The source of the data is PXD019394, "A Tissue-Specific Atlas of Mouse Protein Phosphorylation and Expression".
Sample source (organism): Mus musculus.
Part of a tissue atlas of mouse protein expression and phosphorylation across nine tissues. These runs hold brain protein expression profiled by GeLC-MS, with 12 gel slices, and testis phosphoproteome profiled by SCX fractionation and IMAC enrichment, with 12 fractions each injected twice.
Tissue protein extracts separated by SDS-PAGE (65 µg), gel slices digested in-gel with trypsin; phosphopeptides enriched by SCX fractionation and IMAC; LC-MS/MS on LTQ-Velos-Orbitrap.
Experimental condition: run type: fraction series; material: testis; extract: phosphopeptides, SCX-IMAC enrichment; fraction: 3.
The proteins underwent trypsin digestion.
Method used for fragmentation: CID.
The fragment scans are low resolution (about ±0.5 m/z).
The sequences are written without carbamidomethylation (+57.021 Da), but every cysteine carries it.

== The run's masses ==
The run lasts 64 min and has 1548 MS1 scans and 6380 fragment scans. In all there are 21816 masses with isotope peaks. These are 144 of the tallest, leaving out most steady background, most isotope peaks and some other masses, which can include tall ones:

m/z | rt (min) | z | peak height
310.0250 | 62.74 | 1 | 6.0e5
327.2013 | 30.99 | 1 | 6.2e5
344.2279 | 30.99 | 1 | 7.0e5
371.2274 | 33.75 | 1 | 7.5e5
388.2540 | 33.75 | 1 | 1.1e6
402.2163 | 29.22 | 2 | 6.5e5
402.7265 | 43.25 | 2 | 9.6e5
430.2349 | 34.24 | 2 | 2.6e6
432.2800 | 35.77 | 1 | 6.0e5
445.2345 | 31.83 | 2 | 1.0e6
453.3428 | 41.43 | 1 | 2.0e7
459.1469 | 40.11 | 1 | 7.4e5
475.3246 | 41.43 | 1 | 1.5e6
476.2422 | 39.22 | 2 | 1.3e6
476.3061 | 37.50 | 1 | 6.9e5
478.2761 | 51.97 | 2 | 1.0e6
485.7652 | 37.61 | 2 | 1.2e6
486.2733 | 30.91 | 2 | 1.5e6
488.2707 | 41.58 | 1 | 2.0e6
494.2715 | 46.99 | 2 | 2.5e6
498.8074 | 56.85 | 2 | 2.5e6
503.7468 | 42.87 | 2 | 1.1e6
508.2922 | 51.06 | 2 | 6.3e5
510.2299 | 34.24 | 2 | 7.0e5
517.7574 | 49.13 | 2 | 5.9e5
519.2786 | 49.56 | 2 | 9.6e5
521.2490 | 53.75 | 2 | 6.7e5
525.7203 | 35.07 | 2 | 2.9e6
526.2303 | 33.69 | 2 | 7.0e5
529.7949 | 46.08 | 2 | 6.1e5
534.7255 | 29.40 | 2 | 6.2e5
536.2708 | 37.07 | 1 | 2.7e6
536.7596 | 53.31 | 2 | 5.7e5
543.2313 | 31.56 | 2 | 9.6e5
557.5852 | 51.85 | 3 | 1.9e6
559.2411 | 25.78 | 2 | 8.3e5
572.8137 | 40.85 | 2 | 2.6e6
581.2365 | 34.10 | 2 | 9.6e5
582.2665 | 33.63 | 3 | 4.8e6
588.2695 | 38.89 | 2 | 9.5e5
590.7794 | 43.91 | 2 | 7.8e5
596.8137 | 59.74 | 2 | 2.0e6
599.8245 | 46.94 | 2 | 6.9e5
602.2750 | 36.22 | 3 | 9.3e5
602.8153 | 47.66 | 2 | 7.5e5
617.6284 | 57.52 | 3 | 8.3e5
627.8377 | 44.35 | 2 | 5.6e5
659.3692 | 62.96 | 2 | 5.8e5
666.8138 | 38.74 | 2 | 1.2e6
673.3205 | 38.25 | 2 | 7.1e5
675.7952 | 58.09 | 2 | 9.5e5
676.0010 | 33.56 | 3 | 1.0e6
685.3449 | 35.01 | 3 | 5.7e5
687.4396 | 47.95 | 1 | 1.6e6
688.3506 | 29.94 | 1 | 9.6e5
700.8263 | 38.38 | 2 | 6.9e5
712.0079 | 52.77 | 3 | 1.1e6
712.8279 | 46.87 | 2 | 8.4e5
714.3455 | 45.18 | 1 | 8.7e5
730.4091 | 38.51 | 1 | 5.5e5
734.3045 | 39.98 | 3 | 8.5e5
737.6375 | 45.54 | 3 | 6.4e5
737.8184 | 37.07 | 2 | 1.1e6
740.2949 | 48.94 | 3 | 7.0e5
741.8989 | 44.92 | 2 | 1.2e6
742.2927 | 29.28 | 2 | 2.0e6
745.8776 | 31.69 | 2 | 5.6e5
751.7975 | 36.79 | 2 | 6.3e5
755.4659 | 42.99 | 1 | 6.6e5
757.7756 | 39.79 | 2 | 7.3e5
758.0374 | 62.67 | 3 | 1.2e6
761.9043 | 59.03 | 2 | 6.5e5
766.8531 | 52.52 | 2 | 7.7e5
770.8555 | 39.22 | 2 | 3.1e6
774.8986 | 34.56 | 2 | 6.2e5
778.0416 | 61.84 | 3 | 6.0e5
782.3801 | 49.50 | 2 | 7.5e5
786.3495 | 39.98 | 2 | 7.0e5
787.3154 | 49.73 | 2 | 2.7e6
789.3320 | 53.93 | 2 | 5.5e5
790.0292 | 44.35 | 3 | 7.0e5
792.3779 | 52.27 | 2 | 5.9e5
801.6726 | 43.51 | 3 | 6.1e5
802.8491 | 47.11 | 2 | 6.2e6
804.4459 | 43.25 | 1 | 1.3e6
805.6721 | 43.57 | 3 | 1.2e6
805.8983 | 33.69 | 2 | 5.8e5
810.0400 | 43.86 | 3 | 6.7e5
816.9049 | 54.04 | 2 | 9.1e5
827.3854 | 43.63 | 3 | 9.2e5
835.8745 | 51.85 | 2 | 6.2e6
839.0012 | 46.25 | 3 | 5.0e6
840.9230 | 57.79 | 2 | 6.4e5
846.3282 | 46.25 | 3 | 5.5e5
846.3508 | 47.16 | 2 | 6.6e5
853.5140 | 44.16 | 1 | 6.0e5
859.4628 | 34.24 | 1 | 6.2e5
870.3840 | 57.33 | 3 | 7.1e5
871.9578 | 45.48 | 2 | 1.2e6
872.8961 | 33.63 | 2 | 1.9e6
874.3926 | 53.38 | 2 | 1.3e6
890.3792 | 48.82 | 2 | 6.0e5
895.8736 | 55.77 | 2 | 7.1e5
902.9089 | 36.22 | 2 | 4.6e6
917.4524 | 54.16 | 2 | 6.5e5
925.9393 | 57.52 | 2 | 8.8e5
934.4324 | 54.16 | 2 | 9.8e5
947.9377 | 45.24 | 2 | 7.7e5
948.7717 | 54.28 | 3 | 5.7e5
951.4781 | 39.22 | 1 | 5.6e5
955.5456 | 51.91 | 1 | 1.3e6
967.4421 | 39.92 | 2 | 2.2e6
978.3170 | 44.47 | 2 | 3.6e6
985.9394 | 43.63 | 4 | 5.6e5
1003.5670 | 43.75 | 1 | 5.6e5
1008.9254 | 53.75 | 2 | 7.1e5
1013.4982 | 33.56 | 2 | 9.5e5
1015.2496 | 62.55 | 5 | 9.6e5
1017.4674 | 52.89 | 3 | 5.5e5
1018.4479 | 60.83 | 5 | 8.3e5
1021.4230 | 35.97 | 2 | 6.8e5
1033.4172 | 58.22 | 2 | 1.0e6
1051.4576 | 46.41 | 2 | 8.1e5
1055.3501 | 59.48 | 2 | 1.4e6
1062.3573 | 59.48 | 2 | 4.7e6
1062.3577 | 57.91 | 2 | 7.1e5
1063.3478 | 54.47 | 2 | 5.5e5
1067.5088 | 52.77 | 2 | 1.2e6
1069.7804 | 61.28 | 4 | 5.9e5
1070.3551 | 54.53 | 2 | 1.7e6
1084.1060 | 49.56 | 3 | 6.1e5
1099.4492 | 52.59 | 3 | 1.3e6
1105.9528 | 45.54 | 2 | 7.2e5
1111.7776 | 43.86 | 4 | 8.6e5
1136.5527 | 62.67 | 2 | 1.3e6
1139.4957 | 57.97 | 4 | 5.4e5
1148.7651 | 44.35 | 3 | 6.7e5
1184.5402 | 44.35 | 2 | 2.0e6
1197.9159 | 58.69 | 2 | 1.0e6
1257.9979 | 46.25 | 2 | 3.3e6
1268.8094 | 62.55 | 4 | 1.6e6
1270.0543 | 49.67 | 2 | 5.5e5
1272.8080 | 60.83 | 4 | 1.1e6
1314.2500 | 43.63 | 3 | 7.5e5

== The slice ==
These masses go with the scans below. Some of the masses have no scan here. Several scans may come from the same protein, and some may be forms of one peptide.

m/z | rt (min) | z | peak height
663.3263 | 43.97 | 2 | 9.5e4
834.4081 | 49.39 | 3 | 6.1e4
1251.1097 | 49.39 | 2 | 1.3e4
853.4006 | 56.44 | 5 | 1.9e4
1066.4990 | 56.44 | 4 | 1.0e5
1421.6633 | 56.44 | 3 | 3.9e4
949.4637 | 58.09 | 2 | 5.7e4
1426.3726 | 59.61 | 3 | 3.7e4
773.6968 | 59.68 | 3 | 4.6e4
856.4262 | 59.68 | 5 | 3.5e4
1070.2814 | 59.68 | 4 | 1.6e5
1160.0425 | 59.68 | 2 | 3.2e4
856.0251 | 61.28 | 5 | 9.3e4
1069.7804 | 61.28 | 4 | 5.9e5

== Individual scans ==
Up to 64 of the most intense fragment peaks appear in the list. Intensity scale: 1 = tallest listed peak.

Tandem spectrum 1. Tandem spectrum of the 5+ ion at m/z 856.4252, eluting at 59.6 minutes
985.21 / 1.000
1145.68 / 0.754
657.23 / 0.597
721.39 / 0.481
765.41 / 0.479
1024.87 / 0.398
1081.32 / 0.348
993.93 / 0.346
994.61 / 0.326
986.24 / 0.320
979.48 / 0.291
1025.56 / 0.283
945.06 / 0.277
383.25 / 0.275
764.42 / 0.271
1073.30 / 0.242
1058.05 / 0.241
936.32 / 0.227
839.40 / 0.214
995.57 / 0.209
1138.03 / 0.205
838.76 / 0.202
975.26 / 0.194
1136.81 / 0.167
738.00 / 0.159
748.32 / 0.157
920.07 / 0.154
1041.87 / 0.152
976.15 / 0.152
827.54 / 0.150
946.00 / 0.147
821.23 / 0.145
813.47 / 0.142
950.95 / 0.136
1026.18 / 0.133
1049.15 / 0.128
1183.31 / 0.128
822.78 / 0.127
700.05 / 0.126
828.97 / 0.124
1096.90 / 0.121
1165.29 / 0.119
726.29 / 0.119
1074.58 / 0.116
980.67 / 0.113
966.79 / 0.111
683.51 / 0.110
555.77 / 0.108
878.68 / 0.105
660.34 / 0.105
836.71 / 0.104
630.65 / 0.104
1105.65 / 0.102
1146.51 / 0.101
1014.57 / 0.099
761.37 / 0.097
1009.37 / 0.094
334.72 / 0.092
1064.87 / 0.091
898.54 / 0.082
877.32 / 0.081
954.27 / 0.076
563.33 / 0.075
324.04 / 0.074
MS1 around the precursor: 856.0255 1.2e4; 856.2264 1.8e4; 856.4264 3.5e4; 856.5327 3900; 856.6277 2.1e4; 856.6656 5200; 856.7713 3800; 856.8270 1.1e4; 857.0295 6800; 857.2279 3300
Best candidate: SQSPS[Phospho]PPPLPEDLEKAPVVLQPEQIVS[Phospho]EEETPPPLLTK isolated at M+2
Estimated probability: 0.55
Lower-ranked matches: SQSPS[Phospho]PPPLPEDLEKAPVVLQPEQIVSEEET[Phospho]PPPLLTK isolated at M+2 - 0.15; SQS[Phospho]PSPPPLPEDLEKAPVVLQPEQIVS[Phospho]EEETPPPLLTK isolated at M+2 - 0.10; SQS[Phospho]PSPPPLPEDLEKAPVVLQPEQIVSEEET[Phospho]PPPLLTK isolated at M+2 - 0.05
The doubt is over which residue is modified.
Source protein: Apoptotic chromatin condensation inducer in the nucleus (Acin1, Q9JIX8)
Identified fragments, taking the likeliest candidate:
985.21 / 1.000 "?"
1145.68 / 0.754 "b21^2+"
657.23 / 0.597 "?"
721.39 / 0.481 "?"
765.41 / 0.479 "y7"
1024.87 / 0.398 "b19^2+"
1081.32 / 0.348 "b20^2+"
993.93 / 0.346 "y17^2+"
994.61 / 0.326 "?"
986.24 / 0.320 "?"
979.48 / 0.291 "?"
1025.56 / 0.283 "?"
945.06 / 0.277 "?"
383.25 / 0.275 "b4-NH3 or y7^2+"
764.42 / 0.271 "?"
1073.30 / 0.242 "?"
1058.05 / 0.241 "y18^2+"
936.32 / 0.227 "?"
839.40 / 0.214 "?"
995.57 / 0.209 "?"
1138.03 / 0.205 "?"
838.76 / 0.202 "?"
975.26 / 0.194 "?"
1136.81 / 0.167 "?"
738.00 / 0.159 "?"
748.32 / 0.157 "?"
920.07 / 0.154 "?"
1041.87 / 0.152 "?"
976.15 / 0.152 "?"
827.54 / 0.150 "?"
946.00 / 0.147 "?"
821.23 / 0.145 "?"
813.47 / 0.142 "?"
950.95 / 0.136 "?"
1026.18 / 0.133 "?"
1049.15 / 0.128 "?"
1183.31 / 0.128 "?"
822.78 / 0.127 "?"
700.05 / 0.126 "?"
828.97 / 0.124 "?"
1096.90 / 0.121 "?"
1165.29 / 0.119 "?"
726.29 / 0.119 "?"
1074.58 / 0.116 "?"
980.67 / 0.113 "?"
966.79 / 0.111 "?"
683.51 / 0.110 "?"
555.77 / 0.108 "?"
878.68 / 0.105 "?"
660.34 / 0.105 "?"
836.71 / 0.104 "prec-H3PO4^5+"
630.65 / 0.104 "?"
1105.65 / 0.102 "?"
1146.51 / 0.101 "?"
1014.57 / 0.099 "?"
761.37 / 0.097 "b7"
1009.37 / 0.094 "?"
334.72 / 0.092 "?"
1064.87 / 0.091 "?"
898.54 / 0.082 "?"
877.32 / 0.081 "b16^2+ or b17-H3PO4^2+"
954.27 / 0.076 "b9-NH3"
563.33 / 0.075 "?"
324.04 / 0.074 "?"

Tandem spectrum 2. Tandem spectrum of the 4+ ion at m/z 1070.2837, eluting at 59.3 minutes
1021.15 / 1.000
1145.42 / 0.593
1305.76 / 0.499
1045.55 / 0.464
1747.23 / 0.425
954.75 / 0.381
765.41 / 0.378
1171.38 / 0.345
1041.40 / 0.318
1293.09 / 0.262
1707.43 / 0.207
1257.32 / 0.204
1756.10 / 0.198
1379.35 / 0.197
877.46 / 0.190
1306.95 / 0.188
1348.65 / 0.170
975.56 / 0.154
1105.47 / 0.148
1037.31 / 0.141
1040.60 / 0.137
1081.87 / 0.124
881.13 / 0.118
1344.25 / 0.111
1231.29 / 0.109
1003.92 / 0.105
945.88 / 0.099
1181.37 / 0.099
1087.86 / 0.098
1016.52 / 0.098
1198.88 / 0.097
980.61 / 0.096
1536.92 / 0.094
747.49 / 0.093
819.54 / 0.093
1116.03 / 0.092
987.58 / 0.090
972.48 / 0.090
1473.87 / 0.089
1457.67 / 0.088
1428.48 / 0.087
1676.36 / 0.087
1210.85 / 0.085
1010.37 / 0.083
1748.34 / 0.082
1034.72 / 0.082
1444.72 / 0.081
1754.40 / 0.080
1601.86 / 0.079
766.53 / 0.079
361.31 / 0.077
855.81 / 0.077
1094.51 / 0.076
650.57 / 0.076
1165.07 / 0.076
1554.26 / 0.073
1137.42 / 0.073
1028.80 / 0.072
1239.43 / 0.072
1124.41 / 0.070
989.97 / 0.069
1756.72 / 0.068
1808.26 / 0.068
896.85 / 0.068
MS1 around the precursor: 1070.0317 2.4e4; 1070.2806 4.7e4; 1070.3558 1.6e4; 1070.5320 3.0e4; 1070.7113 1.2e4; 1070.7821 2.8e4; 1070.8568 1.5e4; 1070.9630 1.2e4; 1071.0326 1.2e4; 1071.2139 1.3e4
Best candidate: SQSPS[Phospho]PPPLPEDLEKAPVVLQPEQIVSEEET[Phospho]PPPLLTK isolated at M+2
Estimated probability: 0.30
Lower-ranked matches: SQS[Phospho]PSPPPLPEDLEKAPVVLQPEQIVSEEET[Phospho]PPPLLTK isolated at M+2 - 0.25; SQSPS[Phospho]PPPLPEDLEKAPVVLQPEQIVS[Phospho]EEETPPPLLTK isolated at M+2 - 0.10; SQS[Phospho]PSPPPLPEDLEKAPVVLQPEQIVS[Phospho]EEETPPPLLTK isolated at M+2 - 0.10
The doubt is over which residue is modified.
Source protein: Apoptotic chromatin condensation inducer in the nucleus (Acin1, Q9JIX8), if the peptide is right
Identified fragments, taking the likeliest candidate:
1021.15 / 1.000 "?"
1145.42 / 0.593 "b22-H3PO4^2+ or b21^2+"
1305.76 / 0.499 "?"
1045.55 / 0.464 "prec-H3PO4^4+"
1747.23 / 0.425 "b31-H2O^2+"
954.75 / 0.381 "?"
765.41 / 0.378 "y7"
1171.38 / 0.345 "?"
1041.40 / 0.318 "?"
1293.09 / 0.262 "?"
1707.43 / 0.207 "b31-H3PO4^2+"
1257.32 / 0.204 "?"
1756.10 / 0.198 "?"
1379.35 / 0.197 "b25^2+"
877.46 / 0.190 "?"
1306.95 / 0.188 "?"
1348.65 / 0.170 "?"
975.56 / 0.154 "b18^2+"
1105.47 / 0.148 "?"
1037.31 / 0.141 "?"
1040.60 / 0.137 "?"
1081.87 / 0.124 "b20^2+"
881.13 / 0.118 "y15^2+"
1344.25 / 0.111 "?"
1231.29 / 0.109 "?"
1003.92 / 0.105 "?"
945.88 / 0.099 "?"
1181.37 / 0.099 "?"
1087.86 / 0.098 "?"
1016.52 / 0.098 "?"
1198.88 / 0.097 "?"
980.61 / 0.096 "?"
1536.92 / 0.094 "b28^2+"
747.49 / 0.093 "y7-H2O"
819.54 / 0.093 "?"
1116.03 / 0.092 "?"
987.58 / 0.090 "?"
972.48 / 0.090 "?"
1473.87 / 0.089 "y26-H2O^2+"
1457.67 / 0.088 "?"
1428.48 / 0.087 "?"
1676.36 / 0.087 "?"
1210.85 / 0.085 "?"
1010.37 / 0.083 "?"
1748.34 / 0.082 "?"
1034.72 / 0.082 "?"
1444.72 / 0.081 "?"
1754.40 / 0.080 "?"
1601.86 / 0.079 "?"
766.53 / 0.079 "y7 M+1"
361.31 / 0.077 "y3"
855.81 / 0.077 "?"
1094.51 / 0.076 "?"
650.57 / 0.076 "y6-H2O"
1165.07 / 0.076 "y21-H3PO4^2+"
1554.26 / 0.073 "?"
1137.42 / 0.073 "?"
1028.80 / 0.072 "?"
1239.43 / 0.072 "?"
1124.41 / 0.070 "?"
989.97 / 0.069 "?"
1756.72 / 0.068 "b31^2+"
1808.26 / 0.068 "?"
896.85 / 0.068 "y16-H3PO4^2+"

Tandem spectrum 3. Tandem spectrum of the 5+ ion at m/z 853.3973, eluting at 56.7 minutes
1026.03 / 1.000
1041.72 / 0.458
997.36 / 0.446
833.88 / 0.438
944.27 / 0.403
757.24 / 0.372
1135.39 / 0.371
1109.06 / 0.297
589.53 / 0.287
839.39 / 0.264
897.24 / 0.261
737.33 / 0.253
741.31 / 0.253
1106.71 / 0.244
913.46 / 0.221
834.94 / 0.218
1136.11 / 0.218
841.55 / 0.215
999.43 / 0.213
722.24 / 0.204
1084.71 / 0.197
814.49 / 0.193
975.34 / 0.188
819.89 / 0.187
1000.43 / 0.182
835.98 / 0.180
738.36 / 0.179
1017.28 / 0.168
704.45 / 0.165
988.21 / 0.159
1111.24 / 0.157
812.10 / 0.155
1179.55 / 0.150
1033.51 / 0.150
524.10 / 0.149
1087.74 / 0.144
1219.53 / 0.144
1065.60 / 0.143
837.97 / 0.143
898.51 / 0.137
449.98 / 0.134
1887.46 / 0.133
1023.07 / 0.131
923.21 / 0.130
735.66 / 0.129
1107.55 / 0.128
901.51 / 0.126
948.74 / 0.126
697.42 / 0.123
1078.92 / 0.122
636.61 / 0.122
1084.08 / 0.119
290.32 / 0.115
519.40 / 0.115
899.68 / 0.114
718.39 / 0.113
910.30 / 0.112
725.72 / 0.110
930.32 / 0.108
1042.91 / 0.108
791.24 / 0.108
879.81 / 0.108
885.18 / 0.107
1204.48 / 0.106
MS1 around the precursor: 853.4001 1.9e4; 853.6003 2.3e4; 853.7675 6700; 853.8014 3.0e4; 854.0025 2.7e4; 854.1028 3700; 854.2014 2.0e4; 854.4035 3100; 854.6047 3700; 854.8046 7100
Best candidate: EASS[Phospho]PPTHIQLQEEMEPVEGPAPPVLIQLS[Phospho]PPNTDAGAR
Estimated probability: 0.65
Lower-ranked matches: EAS[Phospho]SPPTHIQLQEEMEPVEGPAPPVLIQLS[Phospho]PPNTDAGAR - 0.15; EASSPPT[Phospho]HIQLQEEMEPVEGPAPPVLIQLS[Phospho]PPNTDAGAR - 0.05
The doubt is over which residue is modified.
Source protein: Apoptotic chromatin condensation inducer in the nucleus (Acin1, Q9JIX8)
Identified fragments, taking the likeliest candidate:
1026.03 / 1.000 "y20^2+"
1041.72 / 0.458 "y21-H3PO4^2+"
997.36 / 0.446 "y19^2+"
833.88 / 0.438 "prec-H3PO4^5+"
944.27 / 0.403 "b17-H3PO4^2+ or b16^2+"
757.24 / 0.372 "?"
1135.39 / 0.371 "b20^2+ or b21-H3PO4^2+"
1109.06 / 0.297 "?"
589.53 / 0.287 "?"
839.39 / 0.264 "?"
897.24 / 0.261 "?"
737.33 / 0.253 "?"
741.31 / 0.253 "?"
1106.71 / 0.244 "?"
913.46 / 0.221 "y17^2+"
834.94 / 0.218 "?"
1136.11 / 0.218 "?"
841.55 / 0.215 "?"
999.43 / 0.213 "?"
722.24 / 0.204 "a7"
1084.71 / 0.197 "?"
814.49 / 0.193 "b14^2+"
975.34 / 0.188 "?"
819.89 / 0.187 "?"
1000.43 / 0.182 "?"
835.98 / 0.180 "?"
738.36 / 0.179 "?"
1017.28 / 0.168 "?"
704.45 / 0.165 "y7"
988.21 / 0.159 "?"
1111.24 / 0.157 "?"
812.10 / 0.155 "?"
1179.55 / 0.150 "?"
1033.51 / 0.150 "?"
524.10 / 0.149 "?"
1087.74 / 0.144 "?"
1219.53 / 0.144 "b22^2+ or b23-H3PO4^2+"
1065.60 / 0.143 "y10"
837.97 / 0.143 "?"
898.51 / 0.137 "y9"
449.98 / 0.134 "y9^2+"
1887.46 / 0.133 "?"
1023.07 / 0.131 "?"
923.21 / 0.130 "?"
735.66 / 0.129 "?"
1107.55 / 0.128 "?"
901.51 / 0.126 "?"
948.74 / 0.126 "?"
697.42 / 0.123 "?"
1078.92 / 0.122 "?"
636.61 / 0.122 "b12-H3PO4^2+"
1084.08 / 0.119 "?"
290.32 / 0.115 "?"
519.40 / 0.115 "?"
899.68 / 0.114 "?"
718.39 / 0.113 "?"
910.30 / 0.112 "?"
725.72 / 0.110 "?"
930.32 / 0.108 "?"
1042.91 / 0.108 "?"
791.24 / 0.108 "?"
879.81 / 0.108 "b15^2+"
885.18 / 0.107 "?"
1204.48 / 0.106 "y24-H3PO4^2+"

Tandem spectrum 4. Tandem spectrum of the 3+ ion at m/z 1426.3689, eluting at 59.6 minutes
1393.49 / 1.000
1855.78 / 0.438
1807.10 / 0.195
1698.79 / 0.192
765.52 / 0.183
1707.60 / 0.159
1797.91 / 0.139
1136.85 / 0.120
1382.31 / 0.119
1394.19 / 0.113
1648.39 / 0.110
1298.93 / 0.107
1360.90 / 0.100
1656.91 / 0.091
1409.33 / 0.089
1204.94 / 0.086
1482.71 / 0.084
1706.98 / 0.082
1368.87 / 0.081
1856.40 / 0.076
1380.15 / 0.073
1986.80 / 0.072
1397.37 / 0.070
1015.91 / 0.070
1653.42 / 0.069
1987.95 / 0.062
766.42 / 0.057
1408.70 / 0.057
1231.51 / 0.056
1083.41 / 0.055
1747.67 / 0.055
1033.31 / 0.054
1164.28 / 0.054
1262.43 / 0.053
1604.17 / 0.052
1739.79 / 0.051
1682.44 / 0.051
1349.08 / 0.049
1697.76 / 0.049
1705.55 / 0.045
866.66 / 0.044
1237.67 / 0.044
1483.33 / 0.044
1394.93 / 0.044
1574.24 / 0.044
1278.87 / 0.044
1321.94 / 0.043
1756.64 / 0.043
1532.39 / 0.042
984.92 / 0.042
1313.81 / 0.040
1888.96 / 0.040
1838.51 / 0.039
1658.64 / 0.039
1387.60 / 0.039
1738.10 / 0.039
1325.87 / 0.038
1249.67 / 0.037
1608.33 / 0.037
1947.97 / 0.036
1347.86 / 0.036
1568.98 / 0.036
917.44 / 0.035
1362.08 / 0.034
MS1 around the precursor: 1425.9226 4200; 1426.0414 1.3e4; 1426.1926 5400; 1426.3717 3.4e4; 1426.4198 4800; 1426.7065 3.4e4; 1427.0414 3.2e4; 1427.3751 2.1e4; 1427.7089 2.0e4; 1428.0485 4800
Best candidate: SQS[Phospho]PSPPPLPEDLEKAPVVLQPEQIVS[Phospho]EEETPPPLLTK isolated at M+1
Estimated probability: 0.45
Lower-ranked matches: SQSPS[Phospho]PPPLPEDLEKAPVVLQPEQIVS[Phospho]EEETPPPLLTK isolated at M+1 - 0.15; S[Phospho]QSPSPPPLPEDLEKAPVVLQPEQIVS[Phospho]EEETPPPLLTK isolated at M+1 - 0.15; SQS[Phospho]PSPPPLPEDLEKAPVVLQPEQIVSEEET[Phospho]PPPLLTK isolated at M+1 - 0.05
The doubt is over which residue is modified.
Source protein: Apoptotic chromatin condensation inducer in the nucleus (Acin1, Q9JIX8), if the peptide is right
Identified fragments, taking the likeliest candidate:
1393.49 / 1.000 "prec-H3PO4^3+"
1855.78 / 0.438 "y33^2+"
1807.10 / 0.195 "y32^2+"
1698.79 / 0.192 "?"
765.52 / 0.183 "y7"
1707.60 / 0.159 "b31-H3PO4^2+"
1797.91 / 0.139 "y32-H2O^2+"
1136.85 / 0.120 "b21-H2O^2+"
1382.31 / 0.119 "?"
1394.19 / 0.113 "?"
1648.39 / 0.110 "?"
1298.93 / 0.107 "y35^3+"
1360.90 / 0.100 "?"
1656.91 / 0.091 "b30-H3PO4^2+"
1409.33 / 0.089 "?"
1204.94 / 0.086 "?"
1482.71 / 0.084 "y26^2+"
1706.98 / 0.082 "?"
1368.87 / 0.081 "?"
1856.40 / 0.076 "?"
1380.15 / 0.073 "?"
1986.80 / 0.072 "?"
1397.37 / 0.070 "?"
1015.91 / 0.070 "?"
1653.42 / 0.069 "y29^2+"
1987.95 / 0.062 "?"
766.42 / 0.057 "y7 M+1"
1408.70 / 0.057 "?"
1231.51 / 0.056 "?"
1083.41 / 0.055 "?"
1747.67 / 0.055 "?"
1033.31 / 0.054 "?"
1164.28 / 0.054 "y20^2+"
1262.43 / 0.053 "y22^2+"
1604.17 / 0.052 "?"
1739.79 / 0.051 "?"
1682.44 / 0.051 "?"
1349.08 / 0.049 "?"
1697.76 / 0.049 "?"
1705.55 / 0.045 "?"
866.66 / 0.044 "y8"
1237.67 / 0.044 "?"
1483.33 / 0.044 "?"
1394.93 / 0.044 "?"
1574.24 / 0.044 "?"
1278.87 / 0.044 "?"
1321.94 / 0.043 "?"
1756.64 / 0.043 "?"
1532.39 / 0.042 "?"
984.92 / 0.042 "?"
1313.81 / 0.040 "?"
1888.96 / 0.040 "y17-H3PO4"
1838.51 / 0.039 "?"
1658.64 / 0.039 "?"
1387.60 / 0.039 "?"
1738.10 / 0.039 "?"
1325.87 / 0.038 "?"
1249.67 / 0.037 "?"
1608.33 / 0.037 "?"
1947.97 / 0.036 "?"
1347.86 / 0.036 "?"
1568.98 / 0.036 "?"
917.44 / 0.035 "?"
1362.08 / 0.034 "?"

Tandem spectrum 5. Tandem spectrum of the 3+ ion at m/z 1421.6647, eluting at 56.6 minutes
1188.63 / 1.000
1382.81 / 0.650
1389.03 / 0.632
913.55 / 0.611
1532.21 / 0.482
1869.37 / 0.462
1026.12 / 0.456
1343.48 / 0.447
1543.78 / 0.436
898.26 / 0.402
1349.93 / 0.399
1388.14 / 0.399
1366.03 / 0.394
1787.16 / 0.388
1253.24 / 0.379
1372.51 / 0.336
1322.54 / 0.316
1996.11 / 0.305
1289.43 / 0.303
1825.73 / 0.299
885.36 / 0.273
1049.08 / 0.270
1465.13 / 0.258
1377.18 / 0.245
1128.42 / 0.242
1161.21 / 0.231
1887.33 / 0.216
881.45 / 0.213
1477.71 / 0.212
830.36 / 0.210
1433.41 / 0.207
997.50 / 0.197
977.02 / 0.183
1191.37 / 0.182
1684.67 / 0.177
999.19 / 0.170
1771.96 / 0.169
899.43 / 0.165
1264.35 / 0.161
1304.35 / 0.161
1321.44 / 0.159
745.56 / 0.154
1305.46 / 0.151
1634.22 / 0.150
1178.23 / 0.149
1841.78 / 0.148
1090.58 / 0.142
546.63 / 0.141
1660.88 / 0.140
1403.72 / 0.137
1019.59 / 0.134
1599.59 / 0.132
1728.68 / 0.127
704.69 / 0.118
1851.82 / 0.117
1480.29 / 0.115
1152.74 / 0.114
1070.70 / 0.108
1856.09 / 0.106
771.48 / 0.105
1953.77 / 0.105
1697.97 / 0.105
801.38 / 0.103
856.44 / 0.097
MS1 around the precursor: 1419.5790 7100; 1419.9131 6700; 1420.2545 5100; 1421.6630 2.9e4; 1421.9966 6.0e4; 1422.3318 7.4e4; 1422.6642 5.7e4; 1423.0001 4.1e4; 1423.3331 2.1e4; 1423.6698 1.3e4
Best candidate: EASS[Phospho]PPTHIQLQEEMEPVEGPAPPVLIQLS[Phospho]PPNTDAGAR
Estimated probability: 0.65
Lower-ranked matches: EAS[Phospho]SPPTHIQLQEEMEPVEGPAPPVLIQLS[Phospho]PPNTDAGAR - 0.15; EASSPPT[Phospho]HIQLQEEMEPVEGPAPPVLIQLS[Phospho]PPNTDAGAR - 0.05
The doubt is over which residue is modified.
Source protein: Apoptotic chromatin condensation inducer in the nucleus (Acin1, Q9JIX8)
Identified fragments, taking the likeliest candidate:
1188.63 / 1.000 "y23^2+"
1382.81 / 0.650 "y26^2+"
1389.03 / 0.632 "prec-H3PO4^3+"
913.55 / 0.611 "y17^2+"
1532.21 / 0.482 "?"
1869.37 / 0.462 "?"
1026.12 / 0.456 "y20^2+"
1343.48 / 0.447 "?"
1543.78 / 0.436 "?"
898.26 / 0.402 "y9"
1349.93 / 0.399 "?"
1388.14 / 0.399 "?"
1366.03 / 0.394 "b25^2+"
1787.16 / 0.388 "?"
1253.24 / 0.379 "y24^2+"
1372.51 / 0.336 "?"
1322.54 / 0.316 "?"
1996.11 / 0.305 "b38-H3PO4^2+"
1289.43 / 0.303 "y12-NH3"
1825.73 / 0.299 "y17"
885.36 / 0.273 "?"
1049.08 / 0.270 "?"
1465.13 / 0.258 "?"
1377.18 / 0.245 "?"
1128.42 / 0.242 "b10"
1161.21 / 0.231 "?"
1887.33 / 0.216 "?"
881.45 / 0.213 "?"
1477.71 / 0.212 "?"
830.36 / 0.210 "?"
1433.41 / 0.207 "?"
997.50 / 0.197 "y19^2+"
977.02 / 0.183 "y20-H3PO4^2+"
1191.37 / 0.182 "?"
1684.67 / 0.177 "?"
999.19 / 0.170 "?"
1771.96 / 0.169 "?"
899.43 / 0.165 "y9 M+1"
1264.35 / 0.161 "?"
1304.35 / 0.161 "?"
1321.44 / 0.159 "y13-H3PO4"
745.56 / 0.154 "?"
1305.46 / 0.151 "?"
1634.22 / 0.150 "b30-H3PO4^2+"
1178.23 / 0.149 "y11"
1841.78 / 0.148 "?"
1090.58 / 0.142 "y21^2+"
546.63 / 0.141 "?"
1660.88 / 0.140 "?"
1403.72 / 0.137 "?"
1019.59 / 0.134 "?"
1599.59 / 0.132 "b29^2+ or a14"
1728.68 / 0.127 "y16"
704.69 / 0.118 "?"
1851.82 / 0.117 "?"
1480.29 / 0.115 "?"
1152.74 / 0.114 "?"
1070.70 / 0.108 "?"
1856.09 / 0.106 "y35-H3PO4^2+ or y34^2+"
771.48 / 0.105 "?"
1953.77 / 0.105 "?"
1697.97 / 0.105 "?"
801.38 / 0.103 "y8"
856.44 / 0.097 "?"

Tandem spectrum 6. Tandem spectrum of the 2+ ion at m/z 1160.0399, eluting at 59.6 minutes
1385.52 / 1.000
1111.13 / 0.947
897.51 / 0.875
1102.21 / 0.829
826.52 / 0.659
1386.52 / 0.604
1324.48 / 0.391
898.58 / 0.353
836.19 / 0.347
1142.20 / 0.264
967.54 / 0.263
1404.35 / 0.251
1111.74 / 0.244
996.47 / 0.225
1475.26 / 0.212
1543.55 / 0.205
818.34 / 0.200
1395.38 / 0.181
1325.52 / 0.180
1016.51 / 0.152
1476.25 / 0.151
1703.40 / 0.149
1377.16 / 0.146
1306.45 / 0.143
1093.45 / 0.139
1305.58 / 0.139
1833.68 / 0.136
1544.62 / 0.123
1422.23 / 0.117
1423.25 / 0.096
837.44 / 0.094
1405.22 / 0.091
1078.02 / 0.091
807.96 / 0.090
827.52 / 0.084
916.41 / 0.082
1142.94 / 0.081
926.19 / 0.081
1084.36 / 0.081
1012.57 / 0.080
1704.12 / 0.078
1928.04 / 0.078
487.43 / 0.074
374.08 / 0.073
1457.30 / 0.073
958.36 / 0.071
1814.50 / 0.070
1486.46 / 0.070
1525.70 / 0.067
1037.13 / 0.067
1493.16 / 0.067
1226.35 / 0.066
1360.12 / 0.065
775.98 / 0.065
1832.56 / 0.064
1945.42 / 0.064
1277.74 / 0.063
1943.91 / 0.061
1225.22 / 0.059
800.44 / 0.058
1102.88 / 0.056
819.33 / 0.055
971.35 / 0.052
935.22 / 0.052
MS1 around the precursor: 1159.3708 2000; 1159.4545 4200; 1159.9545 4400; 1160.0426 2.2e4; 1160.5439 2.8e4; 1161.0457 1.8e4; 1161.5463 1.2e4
Best candidate: TWT[Phospho]FCGTPEYVAPEIILNK
Estimated probability: 0.95
Lower-ranked matches: n/a
Source protein: cGMP-dependent protein kinase 1 (Prkg1, P0C605)
Identified fragments:
1385.52 / 1.000 "y12"
1111.13 / 0.947 "prec-H3PO4^2+"
897.51 / 0.875 "y8"
1102.21 / 0.829 "?"
826.52 / 0.659 "y7"
1386.52 / 0.604 "y12 M+1"
1324.48 / 0.391 "b11-H3PO4"
898.58 / 0.353 "y8 M+1"
836.19 / 0.347 "b7-H3PO4"
1142.20 / 0.264 "b9-H2O"
967.54 / 0.263 "y17-H3PO4^2+"
1404.35 / 0.251 "b11-H2O"
1111.74 / 0.244 "?"
996.47 / 0.225 "y9"
1475.26 / 0.212 "b12-H2O"
1543.55 / 0.205 "y14"
818.34 / 0.200 "?"
1395.38 / 0.181 "b12-H3PO4"
1325.52 / 0.180 "b11-H3PO4 M+1"
1016.51 / 0.152 "y17^2+"
1476.25 / 0.151 "b12-H2O M+1"
1703.40 / 0.149 "?"
1377.16 / 0.146 "?"
1306.45 / 0.143 "?"
1093.45 / 0.139 "?"
1305.58 / 0.139 "?"
1833.68 / 0.136 "y16-NH3"
1544.62 / 0.123 "y14 M+1"
1422.23 / 0.117 "b11"
1423.25 / 0.096 "b11 M+1"
837.44 / 0.094 "?"
1405.22 / 0.091 "b11-H2O M+1"
1078.02 / 0.091 "?"
807.96 / 0.090 "?"
827.52 / 0.084 "y7 M+1"
916.41 / 0.082 "?"
1142.94 / 0.081 "?"
926.19 / 0.081 "y16^2+"
1084.36 / 0.081 "?"
1012.57 / 0.080 "?"
1704.12 / 0.078 "?"
1928.04 / 0.078 "?"
487.43 / 0.074 "?"
374.08 / 0.073 "y3"
1457.30 / 0.073 "?"
958.36 / 0.071 "?"
1814.50 / 0.070 "b15-H2O"
1486.46 / 0.070 "y13"
1525.70 / 0.067 "y14-H2O"
1037.13 / 0.067 "?"
1493.16 / 0.067 "?"
1226.35 / 0.066 "?"
1360.12 / 0.065 "?"
775.98 / 0.065 "b5"
1832.56 / 0.064 "b15"
1945.42 / 0.064 "?"
1277.74 / 0.063 "?"
1943.91 / 0.061 "?"
1225.22 / 0.059 "b10-H3PO4"
800.44 / 0.058 "?"
1102.88 / 0.056 "?"
819.33 / 0.055 "?"
971.35 / 0.052 "?"
935.22 / 0.052 "?"

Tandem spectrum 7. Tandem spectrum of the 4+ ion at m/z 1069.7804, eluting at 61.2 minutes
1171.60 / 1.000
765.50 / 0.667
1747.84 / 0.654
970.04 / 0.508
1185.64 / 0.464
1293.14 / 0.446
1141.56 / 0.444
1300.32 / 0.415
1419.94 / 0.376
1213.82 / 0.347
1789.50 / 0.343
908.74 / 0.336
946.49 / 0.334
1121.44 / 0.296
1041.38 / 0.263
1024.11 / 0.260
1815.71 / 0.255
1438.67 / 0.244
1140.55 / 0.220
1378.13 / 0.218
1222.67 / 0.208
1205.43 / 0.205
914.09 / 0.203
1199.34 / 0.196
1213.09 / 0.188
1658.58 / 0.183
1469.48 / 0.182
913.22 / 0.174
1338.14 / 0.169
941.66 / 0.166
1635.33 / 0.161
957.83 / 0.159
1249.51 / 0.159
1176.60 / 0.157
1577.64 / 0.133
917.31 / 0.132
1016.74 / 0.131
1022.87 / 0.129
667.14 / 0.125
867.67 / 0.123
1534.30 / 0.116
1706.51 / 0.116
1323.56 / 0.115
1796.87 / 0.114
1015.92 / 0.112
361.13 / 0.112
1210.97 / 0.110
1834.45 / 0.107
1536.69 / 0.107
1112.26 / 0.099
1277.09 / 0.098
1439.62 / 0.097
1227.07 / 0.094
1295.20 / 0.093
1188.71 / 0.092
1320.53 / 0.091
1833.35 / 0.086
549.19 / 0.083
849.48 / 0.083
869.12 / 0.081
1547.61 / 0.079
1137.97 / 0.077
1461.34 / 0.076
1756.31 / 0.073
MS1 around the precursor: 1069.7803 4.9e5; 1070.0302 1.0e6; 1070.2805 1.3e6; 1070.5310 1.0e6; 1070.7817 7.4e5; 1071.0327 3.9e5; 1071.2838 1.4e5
Best candidate: SQS[Phospho]PS[Phospho]PPPLPEDLEKAPVVLQPEQIVSEEETPPPLLTK
Estimated probability: 0.50
Lower-ranked matches: S[Phospho]QS[Phospho]PSPPPLPEDLEKAPVVLQPEQIVSEEETPPPLLTK - 0.15; S[Phospho]QSPS[Phospho]PPPLPEDLEKAPVVLQPEQIVSEEETPPPLLTK - 0.15
The doubt is over which residue is modified.
Source protein: Apoptotic chromatin condensation inducer in the nucleus (Acin1, Q9JIX8)
Identified fragments, taking the likeliest candidate:
1171.60 / 1.000 "?"
765.50 / 0.667 "y7"
1747.84 / 0.654 "?"
970.04 / 0.508 "?"
1185.64 / 0.464 "b21^2+"
1293.14 / 0.446 "?"
1141.56 / 0.444 "?"
1300.32 / 0.415 "?"
1419.94 / 0.376 "b26-H3PO4^2+"
1213.82 / 0.347 "?"
1789.50 / 0.343 "?"
908.74 / 0.336 "?"
946.49 / 0.334 "?"
1121.44 / 0.296 "b20^2+"
1041.38 / 0.263 "?"
1024.11 / 0.260 "?"
1815.71 / 0.255 "y33^2+ or b16-H2O"
1438.67 / 0.244 "?"
1140.55 / 0.220 "?"
1378.13 / 0.218 "?"
1222.67 / 0.208 "?"
1205.43 / 0.205 "?"
914.09 / 0.203 "?"
1199.34 / 0.196 "?"
1213.09 / 0.188 "?"
1658.58 / 0.183 "?"
1469.48 / 0.182 "?"
913.22 / 0.174 "?"
1338.14 / 0.169 "?"
941.66 / 0.166 "?"
1635.33 / 0.161 "?"
957.83 / 0.159 "?"
1249.51 / 0.159 "?"
1176.60 / 0.157 "b21-H2O^2+"
1577.64 / 0.133 "?"
917.31 / 0.132 "b16^2+ or b17-H3PO4^2+"
1016.74 / 0.131 "?"
1022.87 / 0.129 "?"
667.14 / 0.125 "?"
867.67 / 0.123 "?"
1534.30 / 0.116 "?"
1706.51 / 0.116 "?"
1323.56 / 0.115 "?"
1796.87 / 0.114 "?"
1015.92 / 0.112 "b19-H3PO4^2+ or b18^2+"
361.13 / 0.112 "y3"
1210.97 / 0.110 "y33^3+"
1834.45 / 0.107 "?"
1536.69 / 0.107 "b14-H3PO4"
1112.26 / 0.099 "?"
1277.09 / 0.098 "?"
1439.62 / 0.097 "?"
1227.07 / 0.094 "?"
1295.20 / 0.093 "?"
1188.71 / 0.092 "?"
1320.53 / 0.091 "?"
1833.35 / 0.086 "?"
549.19 / 0.083 "b5-H3PO4"
849.48 / 0.083 "y8-NH3"
869.12 / 0.081 "?"
1547.61 / 0.079 "?"
1137.97 / 0.077 "?"
1461.34 / 0.076 "?"
1756.31 / 0.073 "?"

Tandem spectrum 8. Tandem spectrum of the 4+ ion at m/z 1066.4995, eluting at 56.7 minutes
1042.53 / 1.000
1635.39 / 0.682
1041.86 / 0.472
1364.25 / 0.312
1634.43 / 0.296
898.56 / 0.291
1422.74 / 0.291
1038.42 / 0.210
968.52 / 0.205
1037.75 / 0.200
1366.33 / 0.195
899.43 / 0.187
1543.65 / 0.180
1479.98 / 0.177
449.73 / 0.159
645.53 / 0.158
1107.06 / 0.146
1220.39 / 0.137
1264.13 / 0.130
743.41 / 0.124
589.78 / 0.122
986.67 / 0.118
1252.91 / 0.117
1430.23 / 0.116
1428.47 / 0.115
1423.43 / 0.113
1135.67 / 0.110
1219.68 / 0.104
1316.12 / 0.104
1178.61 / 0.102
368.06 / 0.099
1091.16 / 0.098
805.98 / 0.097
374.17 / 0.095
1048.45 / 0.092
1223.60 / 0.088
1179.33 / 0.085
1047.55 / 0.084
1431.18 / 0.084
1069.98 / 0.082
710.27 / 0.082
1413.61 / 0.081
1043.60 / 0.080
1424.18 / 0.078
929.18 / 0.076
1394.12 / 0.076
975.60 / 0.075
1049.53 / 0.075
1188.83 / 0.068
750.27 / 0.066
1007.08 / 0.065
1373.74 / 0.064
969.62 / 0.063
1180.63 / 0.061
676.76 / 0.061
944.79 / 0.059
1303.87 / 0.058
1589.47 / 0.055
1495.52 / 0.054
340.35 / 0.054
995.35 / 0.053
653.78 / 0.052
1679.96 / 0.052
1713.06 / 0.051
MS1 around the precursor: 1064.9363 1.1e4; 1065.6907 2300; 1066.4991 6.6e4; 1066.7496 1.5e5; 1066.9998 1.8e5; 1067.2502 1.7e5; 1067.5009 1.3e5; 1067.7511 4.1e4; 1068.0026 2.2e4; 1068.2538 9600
Best candidate: EASS[Phospho]PPTHIQLQEEMEPVEGPAPPVLIQLS[Phospho]PPNTDAGAR
Estimated probability: 0.60
Lower-ranked matches: EAS[Phospho]SPPTHIQLQEEMEPVEGPAPPVLIQLS[Phospho]PPNTDAGAR - 0.20
The doubt is over which residue is modified.
Source protein: Apoptotic chromatin condensation inducer in the nucleus (Acin1, Q9JIX8)
Identified fragments, taking the likeliest candidate:
1042.53 / 1.000 "?"
1635.39 / 0.682 "?"
1041.86 / 0.472 "?"
1364.25 / 0.312 "?"
1634.43 / 0.296 "b30-H3PO4^2+"
898.56 / 0.291 "y9"
1422.74 / 0.291 "b26^2+"
1038.42 / 0.210 "?"
968.52 / 0.205 "?"
1037.75 / 0.200 "?"
1366.33 / 0.195 "b25^2+"
899.43 / 0.187 "y9 M+1"
1543.65 / 0.180 "b28^2+"
1479.98 / 0.177 "?"
449.73 / 0.159 "y9^2+"
645.53 / 0.158 "?"
1107.06 / 0.146 "b19^2+"
1220.39 / 0.137 "?"
1264.13 / 0.130 "?"
743.41 / 0.124 "?"
589.78 / 0.122 "y11^2+"
986.67 / 0.118 "?"
1252.91 / 0.117 "?"
1430.23 / 0.116 "b27-H3PO4^2+"
1428.47 / 0.115 "?"
1423.43 / 0.113 "?"
1135.67 / 0.110 "b20^2+"
1219.68 / 0.104 "b22^2+"
1316.12 / 0.104 "?"
1178.61 / 0.102 "y11"
368.06 / 0.099 "?"
1091.16 / 0.098 "?"
805.98 / 0.097 "?"
374.17 / 0.095 "y4"
1048.45 / 0.092 "y10-NH3"
1223.60 / 0.088 "b11-H2O"
1179.33 / 0.085 "?"
1047.55 / 0.084 "y10-H2O"
1431.18 / 0.084 "?"
1069.98 / 0.082 "?"
710.27 / 0.082 "y13^2+"
1413.61 / 0.081 "b26-H2O^2+"
1043.60 / 0.080 "?"
1424.18 / 0.078 "?"
929.18 / 0.076 "?"
1394.12 / 0.076 "?"
975.60 / 0.075 "?"
1049.53 / 0.075 "y10-NH3 M+1"
1188.83 / 0.068 "y23^2+"
750.27 / 0.066 "b7"
1007.08 / 0.065 "?"
1373.74 / 0.064 "b26-H3PO4^2+"
969.62 / 0.063 "?"
1180.63 / 0.061 "?"
676.76 / 0.061 "?"
944.79 / 0.059 "b16^2+"
1303.87 / 0.058 "?"
1589.47 / 0.055 "?"
1495.52 / 0.054 "?"
340.35 / 0.054 "?"
995.35 / 0.053 "?"
653.78 / 0.052 "y12^2+"
1679.96 / 0.052 "y31-H2O^2+"
1713.06 / 0.051 "?"

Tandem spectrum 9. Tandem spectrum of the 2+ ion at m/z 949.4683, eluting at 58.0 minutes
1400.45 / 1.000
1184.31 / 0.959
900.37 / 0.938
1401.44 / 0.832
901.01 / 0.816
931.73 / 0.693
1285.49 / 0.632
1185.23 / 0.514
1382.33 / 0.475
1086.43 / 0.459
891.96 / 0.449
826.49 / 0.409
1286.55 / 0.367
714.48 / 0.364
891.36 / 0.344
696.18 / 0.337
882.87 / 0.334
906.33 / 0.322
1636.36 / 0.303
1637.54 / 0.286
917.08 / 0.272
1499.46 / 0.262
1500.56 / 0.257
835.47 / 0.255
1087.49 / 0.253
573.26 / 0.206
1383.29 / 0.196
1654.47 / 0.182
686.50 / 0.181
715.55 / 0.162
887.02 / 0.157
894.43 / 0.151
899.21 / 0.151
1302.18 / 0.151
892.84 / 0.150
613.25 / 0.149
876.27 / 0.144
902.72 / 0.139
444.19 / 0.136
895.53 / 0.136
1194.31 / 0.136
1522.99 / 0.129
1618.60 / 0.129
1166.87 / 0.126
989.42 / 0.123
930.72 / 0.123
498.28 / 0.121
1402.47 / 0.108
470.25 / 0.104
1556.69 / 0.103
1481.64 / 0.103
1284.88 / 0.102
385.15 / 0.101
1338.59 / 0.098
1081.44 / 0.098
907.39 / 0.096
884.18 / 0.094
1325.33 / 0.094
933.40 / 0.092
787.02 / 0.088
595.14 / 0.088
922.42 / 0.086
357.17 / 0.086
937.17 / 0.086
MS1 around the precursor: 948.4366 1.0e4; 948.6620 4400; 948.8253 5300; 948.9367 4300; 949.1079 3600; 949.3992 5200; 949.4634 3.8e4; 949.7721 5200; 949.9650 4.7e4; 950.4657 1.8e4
Best candidate: LDGLVDTPT[Phospho]GYIESLPK
Estimated probability: 0.90
Lower-ranked matches: n/a
Source protein: Nucleosome assembly protein 1-like 1 (Nap1l1, P28656)
Identified fragments:
1400.45 / 1.000 "y12"
1184.31 / 0.959 "y10"
900.37 / 0.938 "prec-H3PO4^2+"
1401.44 / 0.832 "y12 M+1"
901.01 / 0.816 "?"
931.73 / 0.693 "?"
1285.49 / 0.632 "y11"
1185.23 / 0.514 "y10 M+1"
1382.33 / 0.475 "?"
1086.43 / 0.459 "y10-H3PO4"
891.96 / 0.449 "?"
826.49 / 0.409 "?"
1286.55 / 0.367 "y11 M+1"
714.48 / 0.364 "b7"
891.36 / 0.344 "?"
696.18 / 0.337 "b7-H2O"
882.87 / 0.334 "?"
906.33 / 0.322 "y8"
1636.36 / 0.303 "?"
1637.54 / 0.286 "?"
917.08 / 0.272 "?"
1499.46 / 0.262 "y13"
1500.56 / 0.257 "y13 M+1"
835.47 / 0.255 "y15^2+"
1087.49 / 0.253 "?"
573.26 / 0.206 "y5"
1383.29 / 0.196 "?"
1654.47 / 0.182 "b15"
686.50 / 0.181 "y6"
715.55 / 0.162 "b7 M+1"
887.02 / 0.157 "?"
894.43 / 0.151 "b9-H3PO4"
899.21 / 0.151 "?"
1302.18 / 0.151 "?"
892.84 / 0.150 "?"
613.25 / 0.149 "b6"
876.27 / 0.144 "?"
902.72 / 0.139 "?"
444.19 / 0.136 "y4"
895.53 / 0.136 "?"
1194.31 / 0.136 "b11-H2O"
1522.99 / 0.129 "?"
1618.60 / 0.129 "?"
1166.87 / 0.126 "?"
989.42 / 0.123 "y9-H3PO4"
930.72 / 0.123 "?"
498.28 / 0.121 "b5"
1402.47 / 0.108 "?"
470.25 / 0.104 "a5"
1556.69 / 0.103 "b15-H3PO4"
1481.64 / 0.103 "y13-H2O"
1284.88 / 0.102 "?"
385.15 / 0.101 "?"
1338.59 / 0.098 "?"
1081.44 / 0.098 "?"
907.39 / 0.096 "y8 M+1"
884.18 / 0.094 "?"
1325.33 / 0.094 "b12"
933.40 / 0.092 "?"
787.02 / 0.088 "?"
595.14 / 0.088 "b6-H2O"
922.42 / 0.086 "?"
357.17 / 0.086 "y3"
937.17 / 0.086 "?"

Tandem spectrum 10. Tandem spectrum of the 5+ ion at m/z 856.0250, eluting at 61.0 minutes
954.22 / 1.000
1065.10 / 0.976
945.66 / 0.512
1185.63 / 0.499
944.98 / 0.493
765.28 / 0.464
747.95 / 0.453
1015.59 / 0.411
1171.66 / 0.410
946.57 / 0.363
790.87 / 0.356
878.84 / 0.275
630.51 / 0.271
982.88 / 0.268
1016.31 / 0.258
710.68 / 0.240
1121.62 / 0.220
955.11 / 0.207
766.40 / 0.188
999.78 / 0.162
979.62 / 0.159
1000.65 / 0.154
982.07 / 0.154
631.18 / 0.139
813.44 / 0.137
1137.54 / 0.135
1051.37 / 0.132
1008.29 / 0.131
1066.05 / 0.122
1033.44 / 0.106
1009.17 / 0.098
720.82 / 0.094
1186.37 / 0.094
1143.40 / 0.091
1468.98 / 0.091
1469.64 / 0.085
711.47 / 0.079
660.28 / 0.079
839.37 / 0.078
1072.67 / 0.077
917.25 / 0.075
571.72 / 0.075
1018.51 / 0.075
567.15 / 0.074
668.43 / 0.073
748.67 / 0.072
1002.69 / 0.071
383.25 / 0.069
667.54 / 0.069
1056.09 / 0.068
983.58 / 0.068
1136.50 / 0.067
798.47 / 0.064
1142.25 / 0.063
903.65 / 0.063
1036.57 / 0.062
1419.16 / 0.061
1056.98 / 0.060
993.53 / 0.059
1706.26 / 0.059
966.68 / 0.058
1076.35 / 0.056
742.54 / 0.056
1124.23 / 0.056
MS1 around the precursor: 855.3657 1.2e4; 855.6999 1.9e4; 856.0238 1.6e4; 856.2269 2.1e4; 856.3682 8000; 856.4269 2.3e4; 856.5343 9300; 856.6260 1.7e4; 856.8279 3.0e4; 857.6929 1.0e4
Best candidate: SQS[Phospho]PS[Phospho]PPPLPEDLEKAPVVLQPEQIVSEEETPPPLLTK
Estimated probability: 0.55
Lower-ranked matches: S[Phospho]QS[Phospho]PSPPPLPEDLEKAPVVLQPEQIVSEEETPPPLLTK - 0.25; S[Phospho]QSPS[Phospho]PPPLPEDLEKAPVVLQPEQIVSEEETPPPLLTK - 0.10
The doubt is over which residue is modified.
Source protein: Apoptotic chromatin condensation inducer in the nucleus (Acin1, Q9JIX8)
Identified fragments, taking the likeliest candidate:
954.22 / 1.000 "y17^2+"
1065.10 / 0.976 "b19^2+"
945.66 / 0.512 "?"
1185.63 / 0.499 "b21^2+"
944.98 / 0.493 "?"
765.28 / 0.464 "y7"
747.95 / 0.453 "?"
1015.59 / 0.411 "b18^2+"
1171.66 / 0.410 "?"
946.57 / 0.363 "?"
790.87 / 0.356 "?"
878.84 / 0.275 "?"
630.51 / 0.271 "?"
982.88 / 0.268 "?"
1016.31 / 0.258 "b19-H3PO4^2+"
710.68 / 0.240 "?"
1121.62 / 0.220 "b20^2+"
955.11 / 0.207 "?"
766.40 / 0.188 "y7 M+1"
999.78 / 0.162 "?"
979.62 / 0.159 "?"
1000.65 / 0.154 "?"
982.07 / 0.154 "?"
631.18 / 0.139 "?"
813.44 / 0.137 "?"
1137.54 / 0.135 "?"
1051.37 / 0.132 "b9"
1008.29 / 0.131 "?"
1066.05 / 0.122 "?"
1033.44 / 0.106 "b9-H2O"
1009.17 / 0.098 "?"
720.82 / 0.094 "y13^2+"
1186.37 / 0.094 "?"
1143.40 / 0.091 "?"
1468.98 / 0.091 "b26^2+"
1469.64 / 0.085 "?"
711.47 / 0.079 "?"
660.28 / 0.079 "?"
839.37 / 0.078 "?"
1072.67 / 0.077 "b20-H3PO4^2+"
917.25 / 0.075 "?"
571.72 / 0.075 "?"
1018.51 / 0.075 "?"
567.15 / 0.074 "?"
668.43 / 0.073 "y6"
748.67 / 0.072 "?"
1002.69 / 0.071 "?"
383.25 / 0.069 "?"
667.54 / 0.069 "?"
1056.09 / 0.068 "b19-H2O^2+"
983.58 / 0.068 "?"
1136.50 / 0.067 "b21-H3PO4^2+"
798.47 / 0.064 "?"
1142.25 / 0.063 "?"
903.65 / 0.063 "?"
1036.57 / 0.062 "?"
1419.16 / 0.061 "b25^2+"
1056.98 / 0.060 "?"
993.53 / 0.059 "?"
1706.26 / 0.059 "?"
966.68 / 0.058 "b18-H3PO4^2+"
1076.35 / 0.056 "?"
742.54 / 0.056 "?"
1124.23 / 0.056 "y20^2+"

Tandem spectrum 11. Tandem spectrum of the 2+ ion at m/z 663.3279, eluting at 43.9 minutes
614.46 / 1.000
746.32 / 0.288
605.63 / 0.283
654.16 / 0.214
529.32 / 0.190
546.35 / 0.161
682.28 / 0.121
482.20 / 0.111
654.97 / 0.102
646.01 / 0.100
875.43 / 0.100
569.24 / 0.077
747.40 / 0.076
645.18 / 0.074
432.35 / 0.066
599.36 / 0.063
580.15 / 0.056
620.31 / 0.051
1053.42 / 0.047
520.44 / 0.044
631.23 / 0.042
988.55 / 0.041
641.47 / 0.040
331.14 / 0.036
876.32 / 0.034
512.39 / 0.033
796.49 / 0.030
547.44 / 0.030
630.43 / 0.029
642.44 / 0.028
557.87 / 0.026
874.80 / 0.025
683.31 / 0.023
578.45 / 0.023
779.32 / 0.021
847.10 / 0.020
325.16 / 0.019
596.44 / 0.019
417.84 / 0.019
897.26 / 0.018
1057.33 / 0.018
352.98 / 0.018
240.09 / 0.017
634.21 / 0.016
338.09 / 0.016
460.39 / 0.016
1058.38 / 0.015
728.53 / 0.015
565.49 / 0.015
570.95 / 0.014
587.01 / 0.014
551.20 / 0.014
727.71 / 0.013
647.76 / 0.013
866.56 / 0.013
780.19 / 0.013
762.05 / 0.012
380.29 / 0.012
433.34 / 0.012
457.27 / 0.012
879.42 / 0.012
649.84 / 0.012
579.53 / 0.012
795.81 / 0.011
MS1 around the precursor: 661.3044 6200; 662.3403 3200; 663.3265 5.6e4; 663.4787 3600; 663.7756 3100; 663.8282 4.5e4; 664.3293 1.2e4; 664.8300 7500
Best candidate: LGS[Phospho]LESLNTGVR
Estimated probability: 0.99
Lower-ranked matches: n/a
Source protein: RIMS-binding protein 3 (Rimbp3, Q3V0F0)
Identified fragments:
614.46 / 1.000 "prec-H3PO4^2+"
746.32 / 0.288 "y7"
605.63 / 0.283 "?"
654.16 / 0.214 "prec-H2O^2+"
529.32 / 0.190 "y5-NH3 or y10-H3PO4^2+"
546.35 / 0.161 "y5"
682.28 / 0.121 "b7-H3PO4"
482.20 / 0.111 "b5-H3PO4"
654.97 / 0.102 "?"
646.01 / 0.100 "?"
875.43 / 0.100 "y8"
569.24 / 0.077 "b6-H3PO4"
747.40 / 0.076 "y7 M+1"
645.18 / 0.074 "?"
432.35 / 0.066 "y4"
599.36 / 0.063 "?"
580.15 / 0.056 "b5"
620.31 / 0.051 "?"
1053.42 / 0.047 "b11-H3PO4"
520.44 / 0.044 "?"
631.23 / 0.042 "?"
988.55 / 0.041 "y9"
641.47 / 0.040 "y6-H2O"
331.14 / 0.036 "y3"
876.32 / 0.034 "?"
512.39 / 0.033 "?"
796.49 / 0.030 "b8-H3PO4"
547.44 / 0.030 "y5 M+1"
630.43 / 0.029 "?"
642.44 / 0.028 "?"
557.87 / 0.026 "y11-H3PO4^2+"
874.80 / 0.025 "?"
683.31 / 0.023 "b7-H3PO4 M+1"
578.45 / 0.023 "y10^2+"
779.32 / 0.021 "?"
847.10 / 0.020 "?"
325.16 / 0.019 "?"
596.44 / 0.019 "?"
417.84 / 0.019 "?"
897.26 / 0.018 "?"
1057.33 / 0.018 "?"
352.98 / 0.018 "?"
240.09 / 0.017 "b3-H3PO4"
634.21 / 0.016 "?"
338.09 / 0.016 "?"
460.39 / 0.016 "?"
1058.38 / 0.015 "?"
728.53 / 0.015 "?"
565.49 / 0.015 "?"
570.95 / 0.014 "?"
587.01 / 0.014 "?"
551.20 / 0.014 "?"
727.71 / 0.013 "?"
647.76 / 0.013 "?"
866.56 / 0.013 "?"
780.19 / 0.013 "?"
762.05 / 0.012 "?"
380.29 / 0.012 "?"
433.34 / 0.012 "y4 M+1"
457.27 / 0.012 "?"
879.42 / 0.012 "?"
649.84 / 0.012 "?"
579.53 / 0.012 "?"
795.81 / 0.011 "?"

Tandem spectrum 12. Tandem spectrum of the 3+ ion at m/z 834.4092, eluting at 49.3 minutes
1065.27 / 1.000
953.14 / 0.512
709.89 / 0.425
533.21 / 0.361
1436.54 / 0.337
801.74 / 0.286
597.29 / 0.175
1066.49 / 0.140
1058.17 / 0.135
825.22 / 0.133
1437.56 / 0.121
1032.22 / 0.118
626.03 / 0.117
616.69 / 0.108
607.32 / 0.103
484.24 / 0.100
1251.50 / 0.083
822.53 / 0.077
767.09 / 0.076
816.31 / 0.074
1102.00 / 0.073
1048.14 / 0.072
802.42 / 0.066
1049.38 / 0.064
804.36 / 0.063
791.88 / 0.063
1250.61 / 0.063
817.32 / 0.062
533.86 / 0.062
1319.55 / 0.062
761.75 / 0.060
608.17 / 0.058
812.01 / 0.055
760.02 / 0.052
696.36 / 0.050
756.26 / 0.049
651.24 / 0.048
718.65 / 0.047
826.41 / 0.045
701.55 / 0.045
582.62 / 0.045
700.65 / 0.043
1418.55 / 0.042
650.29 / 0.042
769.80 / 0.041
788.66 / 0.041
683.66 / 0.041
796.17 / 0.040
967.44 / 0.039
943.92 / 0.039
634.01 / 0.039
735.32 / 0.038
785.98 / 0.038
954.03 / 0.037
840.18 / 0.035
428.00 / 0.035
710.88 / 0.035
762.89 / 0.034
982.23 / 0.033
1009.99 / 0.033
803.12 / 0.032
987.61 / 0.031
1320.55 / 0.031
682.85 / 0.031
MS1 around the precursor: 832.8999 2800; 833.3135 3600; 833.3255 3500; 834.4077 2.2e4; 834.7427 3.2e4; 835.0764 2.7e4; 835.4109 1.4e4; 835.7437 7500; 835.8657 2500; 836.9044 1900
Best candidate: SLVSPIPSPTGTISVPNSCPAS[Phospho]PR
Estimated probability: 0.95
Lower-ranked matches: n/a
Source protein: Forkhead box protein K1 (Foxk1, P42128)
Identified fragments:
1065.27 / 1.000 "y9"
953.14 / 0.512 "y18^2+"
709.89 / 0.425 "b15-H2O^2+"
533.21 / 0.361 "y9^2+"
1436.54 / 0.337 "b15"
801.74 / 0.286 "prec-H3PO4^3+"
597.29 / 0.175 "b6"
1066.49 / 0.140 "?"
1058.17 / 0.135 "y20^2+"
825.22 / 0.133 "?"
1437.56 / 0.121 "b15 M+1"
1032.22 / 0.118 "b21^2+"
626.03 / 0.117 "b13^2+"
616.69 / 0.108 "b13-H2O^2+"
607.32 / 0.103 "y5"
484.24 / 0.100 "b5"
1251.50 / 0.083 "y11"
822.53 / 0.077 "?"
767.09 / 0.076 "y6"
816.31 / 0.074 "?"
1102.00 / 0.073 "?"
1048.14 / 0.072 "?"
802.42 / 0.066 "?"
1049.38 / 0.064 "?"
804.36 / 0.063 "?"
791.88 / 0.063 "?"
1250.61 / 0.063 "b13"
817.32 / 0.062 "?"
533.86 / 0.062 "?"
1319.55 / 0.062 "?"
761.75 / 0.060 "y14^2+"
608.17 / 0.058 "?"
812.01 / 0.055 "?"
760.02 / 0.052 "?"
696.36 / 0.050 "?"
756.26 / 0.049 "y7-H3PO4"
651.24 / 0.048 "?"
718.65 / 0.047 "?"
826.41 / 0.045 "?"
701.55 / 0.045 "?"
582.62 / 0.045 "?"
700.65 / 0.043 "?"
1418.55 / 0.042 "?"
650.29 / 0.042 "?"
769.80 / 0.041 "?"
788.66 / 0.041 "?"
683.66 / 0.041 "?"
796.17 / 0.040 "?"
967.44 / 0.039 "y9-H3PO4"
943.92 / 0.039 "?"
634.01 / 0.039 "?"
735.32 / 0.038 "?"
785.98 / 0.038 "?"
954.03 / 0.037 "?"
840.18 / 0.035 "?"
428.00 / 0.035 "?"
710.88 / 0.035 "?"
762.89 / 0.034 "?"
982.23 / 0.033 "?"
1009.99 / 0.033 "?"
803.12 / 0.032 "?"
987.61 / 0.031 "?"
1320.55 / 0.031 "?"
682.85 / 0.031 "y12^2+"

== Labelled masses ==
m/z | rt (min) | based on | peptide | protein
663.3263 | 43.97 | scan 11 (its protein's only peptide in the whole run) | LGS[Phospho]LESLNTGVR | Rimbp3 (rests on one peptide)
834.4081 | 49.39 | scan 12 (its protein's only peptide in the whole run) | SLVSPIPSPTGTISVPNSCPAS[Phospho]PR | Foxk1 (rests on one peptide)
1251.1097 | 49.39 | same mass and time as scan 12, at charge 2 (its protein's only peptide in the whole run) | SLVSPIPSPTGTISVPNSCPAS[Phospho]PR | Foxk1 (rests on one peptide)
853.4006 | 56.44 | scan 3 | EASS[Phospho]PPTHIQLQEEMEPVEGPAPPVLIQLS[Phospho]PPNTDAGAR (site uncertain) | Acin1
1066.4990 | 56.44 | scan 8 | EASS[Phospho]PPTHIQLQEEMEPVEGPAPPVLIQLS[Phospho]PPNTDAGAR (site uncertain) | Acin1
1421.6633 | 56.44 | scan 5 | EASS[Phospho]PPTHIQLQEEMEPVEGPAPPVLIQLS[Phospho]PPNTDAGAR (site uncertain) | Acin1
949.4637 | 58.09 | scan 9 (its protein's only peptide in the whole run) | LDGLVDTPT[Phospho]GYIESLPK | Nap1l1 (rests on one peptide)
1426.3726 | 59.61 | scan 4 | SQS[Phospho]PSPPPLPEDLEKAPVVLQPEQIVS[Phospho]EEETPPPLLTK isolated at M+1 (only a guess) | Acin1, if the peptide is right
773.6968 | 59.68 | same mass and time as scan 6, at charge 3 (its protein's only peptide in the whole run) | TWT[Phospho]FCGTPEYVAPEIILNK | Prkg1 (rests on one peptide)
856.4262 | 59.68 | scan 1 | SQSPS[Phospho]PPPLPEDLEKAPVVLQPEQIVS[Phospho]EEETPPPLLTK isolated at M+2 (site uncertain) | Acin1
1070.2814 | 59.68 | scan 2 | SQSPS[Phospho]PPPLPEDLEKAPVVLQPEQIVSEEET[Phospho]PPPLLTK isolated at M+2 (only a guess) | Acin1, if the peptide is right
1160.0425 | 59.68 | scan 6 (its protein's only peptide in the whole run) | TWT[Phospho]FCGTPEYVAPEIILNK | Prkg1 (rests on one peptide)
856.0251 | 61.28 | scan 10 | SQS[Phospho]PS[Phospho]PPPLPEDLEKAPVVLQPEQIVSEEETPPPLLTK (site uncertain) | Acin1
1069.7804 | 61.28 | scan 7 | SQS[Phospho]PS[Phospho]PPPLPEDLEKAPVVLQPEQIVSEEETPPPLLTK (site uncertain) | Acin1

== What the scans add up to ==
- Scans 1, 3, 5, 7, 8 and 10: 2 peptides of Apoptotic chromatin condensation inducer in the nucleus (Acin1, Q9JIX8). These scans cover residues 387-463 of its 1338 residues. Scans 2 and 4 may belong here too.